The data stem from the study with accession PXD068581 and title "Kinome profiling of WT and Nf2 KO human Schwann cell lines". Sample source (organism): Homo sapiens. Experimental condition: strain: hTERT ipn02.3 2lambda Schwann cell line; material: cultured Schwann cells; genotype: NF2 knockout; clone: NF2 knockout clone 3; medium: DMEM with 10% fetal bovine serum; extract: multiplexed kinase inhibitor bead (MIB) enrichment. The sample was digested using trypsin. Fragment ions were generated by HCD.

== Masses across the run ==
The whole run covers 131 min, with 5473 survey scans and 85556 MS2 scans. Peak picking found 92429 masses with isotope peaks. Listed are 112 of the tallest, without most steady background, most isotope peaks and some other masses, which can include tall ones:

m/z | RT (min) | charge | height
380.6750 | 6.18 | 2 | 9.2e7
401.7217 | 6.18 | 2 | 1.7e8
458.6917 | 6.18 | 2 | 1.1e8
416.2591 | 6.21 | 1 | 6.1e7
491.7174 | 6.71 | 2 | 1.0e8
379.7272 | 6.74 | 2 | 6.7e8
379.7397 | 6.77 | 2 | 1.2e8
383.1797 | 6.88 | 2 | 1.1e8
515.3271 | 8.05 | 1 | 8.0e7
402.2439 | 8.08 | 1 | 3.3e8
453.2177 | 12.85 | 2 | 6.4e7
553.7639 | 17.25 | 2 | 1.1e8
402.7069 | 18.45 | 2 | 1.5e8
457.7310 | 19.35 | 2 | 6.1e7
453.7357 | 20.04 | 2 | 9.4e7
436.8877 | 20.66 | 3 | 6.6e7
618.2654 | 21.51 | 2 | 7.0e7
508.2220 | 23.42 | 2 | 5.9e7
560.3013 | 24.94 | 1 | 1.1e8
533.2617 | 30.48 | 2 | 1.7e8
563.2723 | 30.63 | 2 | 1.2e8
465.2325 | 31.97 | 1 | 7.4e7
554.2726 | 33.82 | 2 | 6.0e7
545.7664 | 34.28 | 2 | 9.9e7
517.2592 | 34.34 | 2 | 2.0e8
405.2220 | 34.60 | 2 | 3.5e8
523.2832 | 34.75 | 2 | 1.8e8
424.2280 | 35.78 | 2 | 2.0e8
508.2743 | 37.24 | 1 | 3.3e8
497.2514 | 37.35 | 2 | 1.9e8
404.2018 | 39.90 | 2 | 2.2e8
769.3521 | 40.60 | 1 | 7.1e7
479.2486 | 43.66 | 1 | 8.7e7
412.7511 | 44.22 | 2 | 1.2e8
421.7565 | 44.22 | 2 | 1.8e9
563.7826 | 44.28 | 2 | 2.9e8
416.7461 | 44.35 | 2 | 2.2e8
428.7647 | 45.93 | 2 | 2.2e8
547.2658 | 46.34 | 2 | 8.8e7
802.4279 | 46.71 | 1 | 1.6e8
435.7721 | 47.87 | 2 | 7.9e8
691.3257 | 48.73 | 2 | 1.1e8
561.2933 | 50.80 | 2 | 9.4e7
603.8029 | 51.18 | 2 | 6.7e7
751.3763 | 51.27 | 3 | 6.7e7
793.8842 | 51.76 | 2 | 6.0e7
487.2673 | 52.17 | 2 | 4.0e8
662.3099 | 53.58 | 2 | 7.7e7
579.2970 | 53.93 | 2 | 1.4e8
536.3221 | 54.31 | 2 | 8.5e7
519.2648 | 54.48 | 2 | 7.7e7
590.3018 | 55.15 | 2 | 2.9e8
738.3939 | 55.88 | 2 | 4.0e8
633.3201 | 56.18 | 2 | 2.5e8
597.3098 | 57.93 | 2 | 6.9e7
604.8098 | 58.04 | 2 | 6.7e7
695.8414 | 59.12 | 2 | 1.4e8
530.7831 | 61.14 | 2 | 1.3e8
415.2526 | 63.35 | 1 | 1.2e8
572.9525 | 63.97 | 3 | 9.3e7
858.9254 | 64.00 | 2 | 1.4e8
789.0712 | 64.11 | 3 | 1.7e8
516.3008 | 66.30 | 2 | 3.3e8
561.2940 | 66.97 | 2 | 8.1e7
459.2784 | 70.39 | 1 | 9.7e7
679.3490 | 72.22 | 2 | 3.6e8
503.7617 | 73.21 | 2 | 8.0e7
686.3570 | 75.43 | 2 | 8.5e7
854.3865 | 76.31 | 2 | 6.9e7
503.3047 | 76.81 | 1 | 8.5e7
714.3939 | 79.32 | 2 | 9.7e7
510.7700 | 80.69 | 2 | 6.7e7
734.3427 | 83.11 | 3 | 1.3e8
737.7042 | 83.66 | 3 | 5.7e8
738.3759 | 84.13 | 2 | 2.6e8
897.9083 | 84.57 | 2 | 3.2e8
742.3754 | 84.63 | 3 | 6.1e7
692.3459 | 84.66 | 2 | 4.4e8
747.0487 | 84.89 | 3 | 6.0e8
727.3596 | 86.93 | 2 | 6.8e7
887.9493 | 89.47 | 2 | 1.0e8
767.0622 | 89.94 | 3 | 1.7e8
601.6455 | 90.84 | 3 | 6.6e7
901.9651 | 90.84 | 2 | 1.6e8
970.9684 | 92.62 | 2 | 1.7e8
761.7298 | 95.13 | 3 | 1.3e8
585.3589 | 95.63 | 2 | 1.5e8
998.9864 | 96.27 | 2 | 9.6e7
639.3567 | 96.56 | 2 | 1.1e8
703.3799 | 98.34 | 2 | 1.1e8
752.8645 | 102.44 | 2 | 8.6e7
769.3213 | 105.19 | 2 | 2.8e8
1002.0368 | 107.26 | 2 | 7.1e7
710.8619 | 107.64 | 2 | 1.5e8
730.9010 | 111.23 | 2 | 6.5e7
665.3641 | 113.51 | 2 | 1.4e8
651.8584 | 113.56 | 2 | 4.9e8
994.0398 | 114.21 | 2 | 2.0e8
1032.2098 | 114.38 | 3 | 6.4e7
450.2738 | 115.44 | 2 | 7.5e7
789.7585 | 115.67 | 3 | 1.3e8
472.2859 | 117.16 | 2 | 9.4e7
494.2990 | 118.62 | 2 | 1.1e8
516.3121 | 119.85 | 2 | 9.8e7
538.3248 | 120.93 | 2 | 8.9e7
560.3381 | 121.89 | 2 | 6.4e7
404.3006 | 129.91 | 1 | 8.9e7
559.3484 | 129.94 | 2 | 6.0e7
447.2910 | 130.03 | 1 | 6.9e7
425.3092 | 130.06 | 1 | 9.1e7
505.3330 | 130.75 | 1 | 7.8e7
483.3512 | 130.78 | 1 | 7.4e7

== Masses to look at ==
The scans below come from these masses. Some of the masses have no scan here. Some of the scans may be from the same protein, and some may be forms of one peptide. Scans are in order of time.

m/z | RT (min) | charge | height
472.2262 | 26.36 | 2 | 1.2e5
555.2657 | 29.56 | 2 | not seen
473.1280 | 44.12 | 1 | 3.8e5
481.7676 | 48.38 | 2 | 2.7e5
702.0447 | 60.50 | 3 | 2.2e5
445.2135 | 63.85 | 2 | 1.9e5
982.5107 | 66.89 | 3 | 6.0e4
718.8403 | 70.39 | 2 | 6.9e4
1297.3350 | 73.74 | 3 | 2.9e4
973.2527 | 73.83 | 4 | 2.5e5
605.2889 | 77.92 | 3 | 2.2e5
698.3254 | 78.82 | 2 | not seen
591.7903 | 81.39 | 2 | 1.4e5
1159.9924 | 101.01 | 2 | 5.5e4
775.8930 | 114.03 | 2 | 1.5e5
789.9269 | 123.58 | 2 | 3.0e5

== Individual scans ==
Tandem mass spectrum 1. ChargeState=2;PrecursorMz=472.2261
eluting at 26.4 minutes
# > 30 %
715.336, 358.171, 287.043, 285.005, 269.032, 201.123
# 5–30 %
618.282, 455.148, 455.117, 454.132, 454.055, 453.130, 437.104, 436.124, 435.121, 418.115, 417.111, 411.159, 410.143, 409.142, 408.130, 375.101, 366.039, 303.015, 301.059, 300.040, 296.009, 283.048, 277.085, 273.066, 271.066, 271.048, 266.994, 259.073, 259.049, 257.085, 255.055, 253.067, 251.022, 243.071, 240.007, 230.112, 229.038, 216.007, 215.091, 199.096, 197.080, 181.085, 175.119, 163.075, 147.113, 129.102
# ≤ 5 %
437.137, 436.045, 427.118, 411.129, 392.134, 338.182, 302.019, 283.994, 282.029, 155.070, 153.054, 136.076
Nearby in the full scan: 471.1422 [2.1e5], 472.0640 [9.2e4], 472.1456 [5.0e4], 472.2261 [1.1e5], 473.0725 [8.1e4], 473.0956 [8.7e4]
Annotated peaks: 358.171 y6++, 201.123 a2+, 715.336 y6+, 618.282 y5+, 175.119 y1+
Potential peptides:
* DLPGQEER - 45%
Protein: ATPase family AAA domain-containing protein 3A (ATAD3A, Q9NVI7) (or a close relative), if the peptide is right

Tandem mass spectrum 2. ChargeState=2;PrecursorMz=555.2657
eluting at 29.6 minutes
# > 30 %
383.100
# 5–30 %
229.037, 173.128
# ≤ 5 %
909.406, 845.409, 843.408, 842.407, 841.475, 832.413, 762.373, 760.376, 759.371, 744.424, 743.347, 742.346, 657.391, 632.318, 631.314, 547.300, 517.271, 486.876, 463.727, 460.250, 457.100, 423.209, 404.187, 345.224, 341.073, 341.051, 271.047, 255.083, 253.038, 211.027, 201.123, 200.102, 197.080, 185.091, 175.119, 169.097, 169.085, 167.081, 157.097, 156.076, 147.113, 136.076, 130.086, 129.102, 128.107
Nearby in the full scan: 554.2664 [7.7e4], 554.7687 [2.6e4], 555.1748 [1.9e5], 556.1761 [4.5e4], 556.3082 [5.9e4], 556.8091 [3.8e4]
Annotated peaks: 173.128 a2+, 175.119 y1+, 201.123 b2+, 762.373 y8+, 845.409 y9-CH4SO+, 909.406 y9+, 345.224 y3+, 460.250 y4+
Potential peptides:
* SIM[+15.9949]GGSTDGLR - 70%
Protein: Protein transport protein Sec31A (SEC31A, O94979), if the peptide is right

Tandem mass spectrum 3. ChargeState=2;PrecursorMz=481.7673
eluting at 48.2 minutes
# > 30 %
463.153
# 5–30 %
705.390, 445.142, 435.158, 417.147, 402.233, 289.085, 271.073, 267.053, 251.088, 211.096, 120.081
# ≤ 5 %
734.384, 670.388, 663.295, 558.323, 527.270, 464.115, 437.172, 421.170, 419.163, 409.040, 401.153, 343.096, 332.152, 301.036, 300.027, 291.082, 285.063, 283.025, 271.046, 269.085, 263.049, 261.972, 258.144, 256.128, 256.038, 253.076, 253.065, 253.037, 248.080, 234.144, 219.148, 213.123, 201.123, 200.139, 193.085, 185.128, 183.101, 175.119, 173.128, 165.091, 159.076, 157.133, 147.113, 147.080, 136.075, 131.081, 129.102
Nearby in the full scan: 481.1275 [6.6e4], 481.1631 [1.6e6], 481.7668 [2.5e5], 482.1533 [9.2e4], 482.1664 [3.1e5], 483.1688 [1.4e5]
Annotated peaks: 120.081 imm F, 402.233 y4+, 705.390 y7+, 131.081 a2+, 159.076 b2+, 558.323 y6+, 234.144 y2+, 258.144 b3+, 129.102 y1-H2O+, 147.113 y1+
Potential peptides:
* SAVFGVPASK - 85%
Protein: AP2-associated protein kinase 1 (AAK1, Q2M2I8)

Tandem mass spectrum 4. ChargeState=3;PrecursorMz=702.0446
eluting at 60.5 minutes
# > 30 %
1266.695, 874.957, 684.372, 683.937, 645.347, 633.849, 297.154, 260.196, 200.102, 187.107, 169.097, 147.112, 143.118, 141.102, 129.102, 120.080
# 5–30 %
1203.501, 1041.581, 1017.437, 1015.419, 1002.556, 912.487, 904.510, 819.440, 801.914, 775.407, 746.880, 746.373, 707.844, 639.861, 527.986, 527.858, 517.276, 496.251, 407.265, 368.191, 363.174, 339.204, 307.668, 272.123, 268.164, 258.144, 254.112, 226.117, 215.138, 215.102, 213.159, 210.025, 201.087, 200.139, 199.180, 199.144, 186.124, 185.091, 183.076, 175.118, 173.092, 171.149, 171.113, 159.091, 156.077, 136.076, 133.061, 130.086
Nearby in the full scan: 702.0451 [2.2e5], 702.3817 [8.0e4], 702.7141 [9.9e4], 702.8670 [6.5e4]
Annotated peaks: 143.118 a2+, 297.154 internal PAQ, 129.102 y1-H2O+, 120.080 imm F, 147.112 y1+, 1266.695 y10+, 633.849 y10++, 874.957 y15-NH3++, 645.347 y17+++, 684.372 y11++, 260.196 y2+, 368.191 internal PAQA, 130.086 y1-NH3+, 496.251 internal PAQAQ, 819.440 y14++, 407.265 y3+, 775.407 y13-NH3++, 1041.581 y8+, 339.204 b4+, 517.276 internal QQLF, 268.164 b3+, 363.174 internal PQH, 171.113 b2+
Potential peptides:
* GLPAQAQATPQHQQQLFLK - 99%
Protein: AP2-associated protein kinase 1 (AAK1, Q2M2I8)

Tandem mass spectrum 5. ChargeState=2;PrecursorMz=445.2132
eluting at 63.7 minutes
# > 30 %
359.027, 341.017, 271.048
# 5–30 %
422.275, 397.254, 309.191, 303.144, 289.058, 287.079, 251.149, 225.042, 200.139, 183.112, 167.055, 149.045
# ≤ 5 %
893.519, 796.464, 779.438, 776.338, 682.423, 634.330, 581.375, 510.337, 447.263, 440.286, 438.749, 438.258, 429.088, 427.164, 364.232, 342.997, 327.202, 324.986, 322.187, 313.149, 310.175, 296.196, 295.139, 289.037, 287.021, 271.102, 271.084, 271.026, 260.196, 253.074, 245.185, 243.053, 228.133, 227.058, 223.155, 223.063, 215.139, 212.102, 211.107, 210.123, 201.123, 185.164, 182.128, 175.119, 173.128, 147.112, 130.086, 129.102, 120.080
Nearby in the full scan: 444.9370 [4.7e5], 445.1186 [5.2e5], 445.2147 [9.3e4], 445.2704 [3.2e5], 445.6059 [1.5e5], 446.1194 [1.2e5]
Annotated peaks: 200.139 a2+, 303.144 y2+, 210.123 b2-H2O+, 228.133 b2+, 120.080 imm F, 211.107 b2-NH3+, 776.338 y6+
Potential peptides:
* INEMVHF - 30%
Protein: ATPase family AAA domain-containing protein 3A (ATAD3A, Q9NVI7), if the peptide is right

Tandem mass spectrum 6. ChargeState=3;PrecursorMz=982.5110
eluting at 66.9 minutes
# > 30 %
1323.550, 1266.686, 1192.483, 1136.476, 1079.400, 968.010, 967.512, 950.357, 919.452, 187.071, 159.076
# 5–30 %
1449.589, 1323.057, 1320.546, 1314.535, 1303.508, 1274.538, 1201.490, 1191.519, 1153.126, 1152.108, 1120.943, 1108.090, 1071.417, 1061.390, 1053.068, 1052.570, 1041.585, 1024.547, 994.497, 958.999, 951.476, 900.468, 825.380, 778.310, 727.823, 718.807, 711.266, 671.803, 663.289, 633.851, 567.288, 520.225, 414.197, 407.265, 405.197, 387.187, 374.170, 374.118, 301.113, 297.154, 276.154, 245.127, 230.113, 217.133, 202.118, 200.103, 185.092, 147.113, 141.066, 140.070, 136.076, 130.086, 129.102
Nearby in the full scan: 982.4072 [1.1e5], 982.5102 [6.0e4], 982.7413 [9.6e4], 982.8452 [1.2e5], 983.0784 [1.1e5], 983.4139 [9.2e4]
Against scan 4, the neutral mass is about 841.40 Da heavier. Recurring here: that scan's y1+, y3+, y8+, y10+ and y10++.
Annotated peaks: 968.010 y17++ M+1, 967.512 y17++, 1266.686 y10+, 1053.068 y19++ M+1, 129.102 y1-H2O+, 297.154 internal PAQ, 147.113 y1+, 825.380 b8-NH3+, 958.999 y17-NH3++, 230.113 b2+, 414.197 b4+, 567.288 internal PAQAQA, 1108.090 y20-NH3++, 130.086 y1-NH3+, 633.851 y10++, 1024.547 y8-NH3+, 407.265 y3+, 387.187 internal TPST, 202.118 a2+, 994.497 b10-H2O+, 1152.108 y21++, 1041.585 y8+, 1052.570 y19++
Potential peptides:
* QTPSTQAQGLPAQAQATPQHQQQLFLK - 90%
Protein: AP2-associated protein kinase 1 (AAK1, Q2M2I8)

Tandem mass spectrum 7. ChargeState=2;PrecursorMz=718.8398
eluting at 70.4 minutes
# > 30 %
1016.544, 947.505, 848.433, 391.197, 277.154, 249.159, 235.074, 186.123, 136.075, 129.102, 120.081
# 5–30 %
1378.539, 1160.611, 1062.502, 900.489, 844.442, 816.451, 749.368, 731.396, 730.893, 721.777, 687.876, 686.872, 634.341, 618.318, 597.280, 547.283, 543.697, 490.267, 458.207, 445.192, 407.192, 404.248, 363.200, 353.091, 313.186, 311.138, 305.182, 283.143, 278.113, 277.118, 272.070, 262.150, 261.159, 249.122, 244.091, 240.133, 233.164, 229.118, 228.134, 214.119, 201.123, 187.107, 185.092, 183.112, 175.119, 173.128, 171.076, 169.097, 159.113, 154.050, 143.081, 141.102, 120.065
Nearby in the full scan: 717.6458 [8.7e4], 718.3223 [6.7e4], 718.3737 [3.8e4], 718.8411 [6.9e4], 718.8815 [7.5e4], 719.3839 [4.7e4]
Annotated peaks: 1016.544 y9+, 129.102 y1-H2O+, 235.074 b2+, 186.123 y2-H2O+, 187.107 y2-NH3+, 278.113 a3+, 171.076 b2-CH4SO+
Potential peptides:
* SM[+15.9949]ADPELLLSC[+57.0215]GK - 35%
Protein: Protein transport protein Sec31A (SEC31A, O94979), if the peptide is right

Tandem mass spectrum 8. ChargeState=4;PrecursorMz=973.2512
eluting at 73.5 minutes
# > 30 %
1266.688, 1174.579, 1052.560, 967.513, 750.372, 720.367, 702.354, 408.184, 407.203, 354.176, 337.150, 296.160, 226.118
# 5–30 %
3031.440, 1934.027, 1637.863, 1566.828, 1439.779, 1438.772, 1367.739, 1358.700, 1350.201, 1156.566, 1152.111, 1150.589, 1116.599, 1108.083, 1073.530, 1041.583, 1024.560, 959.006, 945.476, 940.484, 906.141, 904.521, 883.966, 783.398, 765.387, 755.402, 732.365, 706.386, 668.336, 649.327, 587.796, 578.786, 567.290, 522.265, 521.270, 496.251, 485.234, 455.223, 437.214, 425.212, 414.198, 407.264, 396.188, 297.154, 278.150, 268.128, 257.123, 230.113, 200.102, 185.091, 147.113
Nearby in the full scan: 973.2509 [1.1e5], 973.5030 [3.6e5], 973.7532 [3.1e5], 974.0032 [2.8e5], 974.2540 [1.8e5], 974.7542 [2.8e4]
Against scan 6, this peptide measures about 944.46 Da heavier. Shared peaks include that scan's y1+, y3+, y8+, y10+, y17++, y19++ and y21++. Moved by the same mass: scan 6's b2+ to 1174.579 (b11+ here).
Annotated peaks: 337.150 b3-NH3+, 967.513 y17++, 1266.688 y10+, 720.367 b7+, 1052.560 y19++, 702.354 b7-H2O+, 226.118 b2+, 354.176 b3+, 1174.579 b11+, 407.203 b4-H2O+, 408.184 b4-NH3+, 296.160 internal PPT, 1152.111 y21++, 297.154 internal PQA, 1108.083 y20-NH3++, 1358.700 y25++, 649.327 internal PPTPQQ, 1934.027 y17+, 455.223 internal TPQQ, 425.212 b4+, 1367.739 y11+, 906.141 y25+++, 414.198 internal QTPS, 1156.566 b11-H2O+, 485.234 internal PSTQA, 1350.201 y25-NH3++, 230.113 internal QT, 407.264 y3+, 1439.779 y12+ M+1, 567.290 internal PAQAQA, 1041.583 y8+, 945.476 b9+, 521.270 internal PPTPQ, 1116.599 y20++, 1438.772 y12+, 185.091 internal PS, 1637.863 y14+, 257.123 internal QQ, 1024.560 y8-NH3+, 959.006 y17-NH3++, 522.265 b5+, 496.251 internal PAQAQ, 200.102 internal QA, 147.113 y1+, 1073.530 b10+, 278.150 internal PPT-H2O, 1566.828 y13+, 904.521 y7+
Potential peptides:
* QPQAPPTPQQTPSTQAQGLPAQAQATPQHQQQLFLK - 90%
* PQQAPPTPQQTPSTQAQGLPAQAQATPQHQQQLFLK - 5%
These differ by one swap of neighbours.
Protein: AP2-associated protein kinase 1 (AAK1, Q2M2I8)

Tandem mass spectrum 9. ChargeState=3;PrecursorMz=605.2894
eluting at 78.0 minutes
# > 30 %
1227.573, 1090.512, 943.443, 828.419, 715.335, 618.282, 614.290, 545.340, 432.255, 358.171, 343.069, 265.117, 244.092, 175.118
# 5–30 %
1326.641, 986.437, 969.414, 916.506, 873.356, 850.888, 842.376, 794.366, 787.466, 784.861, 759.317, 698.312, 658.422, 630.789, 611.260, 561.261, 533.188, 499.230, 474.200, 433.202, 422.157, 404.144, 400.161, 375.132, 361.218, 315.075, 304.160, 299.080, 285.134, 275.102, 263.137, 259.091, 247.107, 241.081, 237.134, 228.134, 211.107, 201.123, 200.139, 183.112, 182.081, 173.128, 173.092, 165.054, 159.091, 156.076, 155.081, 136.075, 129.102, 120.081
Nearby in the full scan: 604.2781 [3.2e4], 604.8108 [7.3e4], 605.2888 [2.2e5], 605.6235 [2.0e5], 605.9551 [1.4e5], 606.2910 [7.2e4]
Annotated peaks: 715.335 y6+, 1090.512 y9+, 358.171 y6++, 618.282 y5+, 943.443 y8+, 828.419 y7+, 614.290 y10++, 175.118 y1+, 244.092 internal NE, 1227.573 y10+, 120.081 imm F, 375.132 internal NEM, 850.888 y14++, 304.160 y2+, 259.091 internal EE, 228.134 b2+, 986.437 b8+, 400.161 internal HFD, 499.230 internal VHFD, 237.134 internal VH, 211.107 b2-NH3+, 969.414 b8-NH3+, 241.081 internal EE-H2O, 561.261 y4+, 842.376 y14-NH3++, 155.081 internal PG, 285.134 internal HF, 200.139 a2+, 698.312 y6-NH3+, 1326.641 y11+, 474.200 internal NEMV, 784.861 y13-H2O++, 433.202 y3+
Potential peptides:
* INEMVHFDLPGQEER - 99%
Protein: ATPase family AAA domain-containing protein 3A (ATAD3A, Q9NVI7)
Probably mixed in: EYEELLASVR [z=2] - 361.218 y3+, 422.157 b3+, 432.255 y4+, 545.340 y5+, 658.422 y6+, 787.466 y7+, 916.506 y8+

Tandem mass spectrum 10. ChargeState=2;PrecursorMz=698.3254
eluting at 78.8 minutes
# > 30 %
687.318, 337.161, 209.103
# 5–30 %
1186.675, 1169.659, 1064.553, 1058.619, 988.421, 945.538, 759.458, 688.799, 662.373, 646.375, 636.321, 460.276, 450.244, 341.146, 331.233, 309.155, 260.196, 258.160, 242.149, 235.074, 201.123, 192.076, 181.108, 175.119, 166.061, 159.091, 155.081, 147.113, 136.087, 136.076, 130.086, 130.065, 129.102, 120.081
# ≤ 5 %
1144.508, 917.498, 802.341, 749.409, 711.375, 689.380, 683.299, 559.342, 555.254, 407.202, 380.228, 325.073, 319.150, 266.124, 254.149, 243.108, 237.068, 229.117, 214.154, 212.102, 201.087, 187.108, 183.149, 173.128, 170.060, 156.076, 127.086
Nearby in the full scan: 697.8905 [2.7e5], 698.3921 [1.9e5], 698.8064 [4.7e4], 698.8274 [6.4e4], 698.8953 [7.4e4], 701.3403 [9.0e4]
Annotated peaks: none
Potential peptides: no reliable match
Some peaks fit a peptide that may have been co-isolated: AHQLWLSVEALK [z=2] - 147.113 y1+, 209.103 b2+, 260.196 y2+, 331.233 y3+, 337.161 b3+, 450.244 b4+, 460.276 y4+, 559.342 y5+, 636.321 b5+, 646.375 y6+, 749.409 b6+, 759.458 y7+, 945.538 y8+, 1058.619 y9+, 1064.553 b9+

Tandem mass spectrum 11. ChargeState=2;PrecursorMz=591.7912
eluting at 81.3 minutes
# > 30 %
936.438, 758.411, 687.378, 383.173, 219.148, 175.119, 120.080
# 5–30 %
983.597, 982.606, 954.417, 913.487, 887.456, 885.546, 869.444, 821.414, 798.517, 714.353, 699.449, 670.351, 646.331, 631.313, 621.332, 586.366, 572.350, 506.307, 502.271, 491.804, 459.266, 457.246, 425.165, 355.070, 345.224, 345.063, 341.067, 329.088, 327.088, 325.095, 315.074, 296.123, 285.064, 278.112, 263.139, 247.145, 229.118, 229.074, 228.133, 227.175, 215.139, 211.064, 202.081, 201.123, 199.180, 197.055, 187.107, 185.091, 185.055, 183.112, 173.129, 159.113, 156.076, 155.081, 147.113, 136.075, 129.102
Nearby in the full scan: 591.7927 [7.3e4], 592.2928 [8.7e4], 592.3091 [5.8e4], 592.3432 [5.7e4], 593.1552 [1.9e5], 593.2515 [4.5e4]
Annotated peaks: 120.080 imm F, 936.438 y8+, 219.148 a2+, 175.119 y1+, 506.307 y4+, 821.414 y7+, 621.332 y5+, 247.145 b2+
Potential peptides:
* FVDEADAFLR - 80%
Protein: ATPase family AAA domain-containing protein 3A (ATAD3A, Q9NVI7) (or a close relative), if the peptide is right

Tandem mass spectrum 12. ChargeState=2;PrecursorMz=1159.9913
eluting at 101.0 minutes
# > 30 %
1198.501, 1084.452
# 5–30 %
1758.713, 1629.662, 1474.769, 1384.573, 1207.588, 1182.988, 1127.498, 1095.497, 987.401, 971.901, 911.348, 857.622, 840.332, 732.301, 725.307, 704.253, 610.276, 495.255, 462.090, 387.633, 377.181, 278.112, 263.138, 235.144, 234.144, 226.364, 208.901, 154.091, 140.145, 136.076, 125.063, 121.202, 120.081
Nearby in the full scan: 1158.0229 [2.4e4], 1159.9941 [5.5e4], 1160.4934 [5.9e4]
Annotated peaks: 1084.452 y9+, 1198.501 y10+, 235.144 a2+, 136.076 imm Y, 263.138 b2+, 1384.573 y11+, 971.901 y17++, 278.112 internal YN, 120.081 imm F, 725.307 y6+, 987.401 y8+, 1629.662 y14+, 234.144 y2+, 610.276 y5+, 1758.713 y15+, 840.332 y7+, 377.181 b3+, 704.253 internal PFDDDN, 495.255 y4+
Potential peptides:
* VYNPSEGSTWNPFDDDNFSK - 99%
Protein: AP2-associated protein kinase 1 (AAK1, Q2M2I8)

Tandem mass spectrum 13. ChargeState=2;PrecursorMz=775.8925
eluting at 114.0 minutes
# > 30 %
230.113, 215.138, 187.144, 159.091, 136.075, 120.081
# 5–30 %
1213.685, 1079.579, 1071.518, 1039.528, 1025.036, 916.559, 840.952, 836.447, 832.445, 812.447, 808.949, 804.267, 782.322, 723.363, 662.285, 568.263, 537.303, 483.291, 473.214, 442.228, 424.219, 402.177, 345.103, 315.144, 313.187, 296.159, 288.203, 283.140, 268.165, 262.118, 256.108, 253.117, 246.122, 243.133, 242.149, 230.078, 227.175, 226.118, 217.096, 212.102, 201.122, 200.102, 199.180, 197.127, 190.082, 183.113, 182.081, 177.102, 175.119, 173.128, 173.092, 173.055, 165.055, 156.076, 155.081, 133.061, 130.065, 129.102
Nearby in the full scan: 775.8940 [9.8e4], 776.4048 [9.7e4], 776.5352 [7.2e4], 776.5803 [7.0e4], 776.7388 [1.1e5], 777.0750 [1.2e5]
Annotated peaks: 159.091 imm W, 215.138 a2+, 136.075 imm Y, 182.081 y1+, 243.133 b2+, 424.219 b4-H2O+, 313.187 internal IAQ, 253.117 y2+, 296.159 b3-H2O+, 402.177 internal SWQ, 812.447 b8+, 442.228 b4+, 537.303 b5-H2O+, 473.214 internal SWQA
Potential peptides:
* EIAQLAVSWQATAY - 85%
Protein: ATPase family AAA domain-containing protein 3A (ATAD3A, Q9NVI7) (or a close relative)

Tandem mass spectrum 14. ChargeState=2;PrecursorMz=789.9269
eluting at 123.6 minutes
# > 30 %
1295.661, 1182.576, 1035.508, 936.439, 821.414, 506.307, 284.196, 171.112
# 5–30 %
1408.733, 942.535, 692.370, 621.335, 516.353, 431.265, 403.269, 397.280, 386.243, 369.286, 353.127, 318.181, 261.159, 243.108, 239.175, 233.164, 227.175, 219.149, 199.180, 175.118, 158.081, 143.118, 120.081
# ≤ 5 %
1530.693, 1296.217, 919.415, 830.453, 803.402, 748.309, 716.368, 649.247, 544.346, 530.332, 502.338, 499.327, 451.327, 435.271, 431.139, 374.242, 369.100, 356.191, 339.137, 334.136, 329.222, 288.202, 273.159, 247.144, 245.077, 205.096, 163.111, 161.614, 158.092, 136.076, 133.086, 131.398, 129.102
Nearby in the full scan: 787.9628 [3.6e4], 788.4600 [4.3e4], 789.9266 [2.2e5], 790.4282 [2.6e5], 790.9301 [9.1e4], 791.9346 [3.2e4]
Annotated peaks: 1182.576 y10+, 284.196 b3+, 936.439 y8+, 1035.508 y9+, 506.307 y4+, 821.414 y7+, 171.112 b2+, 1295.661 y11+, 143.118 a2+, 692.370 y6+, 175.118 y1+, 227.175 internal LL, 120.081 imm F, 261.159 internal LF, 397.280 b4+, 233.164 internal LF-CO, 621.335 y5+, 516.353 a5+, 199.180 internal LL-CO, 369.286 a4+, 219.149 internal FV-CO, 1408.733 y12+, 435.271 y3+, 803.402 y7-H2O+, 288.202 y2+, 919.415 y8-NH3+, 544.346 b5+, 431.139 internal DEAD, 158.092 y1-NH3+, 374.242 internal LLF, 245.077 internal DE, 247.144 internal FV, 334.136 internal DAF
Potential peptides:
* GLLLFVDEADAFLR - 99%
Protein: ATPase family AAA domain-containing protein 3A (ATAD3A, Q9NVI7) (or a close relative)

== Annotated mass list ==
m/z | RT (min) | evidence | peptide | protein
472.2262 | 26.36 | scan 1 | DLPGQEER (only a guess) | ATAD3A (or a close relative), if the peptide is right
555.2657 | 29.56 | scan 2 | SIM[+15.9949]GGSTDGLR (uncertain) | SEC31A, if the peptide is right
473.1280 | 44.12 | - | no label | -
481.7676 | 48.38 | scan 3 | SAVFGVPASK | AAK1
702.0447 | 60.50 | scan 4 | GLPAQAQATPQHQQQLFLK | AAK1
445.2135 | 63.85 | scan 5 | INEMVHF (only a guess) | ATAD3A, if the peptide is right
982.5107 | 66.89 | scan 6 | QTPSTQAQGLPAQAQATPQHQQQLFLK | AAK1
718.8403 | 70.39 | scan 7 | SM[+15.9949]ADPELLLSC[+57.0215]GK (only a guess) | SEC31A, if the peptide is right
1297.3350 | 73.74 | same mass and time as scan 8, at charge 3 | QPQAPPTPQQTPSTQAQGLPAQAQATPQHQQQLFLK | AAK1
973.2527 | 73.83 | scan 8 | QPQAPPTPQQTPSTQAQGLPAQAQATPQHQQQLFLK | AAK1
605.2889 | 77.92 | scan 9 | INEMVHFDLPGQEER | ATAD3A
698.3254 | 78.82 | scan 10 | no label | -
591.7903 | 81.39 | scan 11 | FVDEADAFLR (uncertain) | ATAD3A (or a close relative), if the peptide is right
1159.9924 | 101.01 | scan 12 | VYNPSEGSTWNPFDDDNFSK | AAK1
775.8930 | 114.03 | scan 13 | EIAQLAVSWQATAY | ATAD3A (or a close relative)
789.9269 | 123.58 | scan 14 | GLLLFVDEADAFLR | ATAD3A (or a close relative)

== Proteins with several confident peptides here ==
- Scans 3, 4, 6, 8 and 12: 5 peptides of AP2-associated protein kinase 1 (AAK1, Q2M2I8). These scans cover residues 435-470, 642-651 and 686-705 of its 961 residues.
- Scans 9, 13 and 14: 3 peptides of ATPase family AAA domain-containing protein 3A (ATAD3A, Q9NVI7). These scans cover residues 405-418, 467-481 and 529-542 of its 586 residues. 2 of the peptides could also come from a close relative. Scans 1, 5 and 11 may belong here too.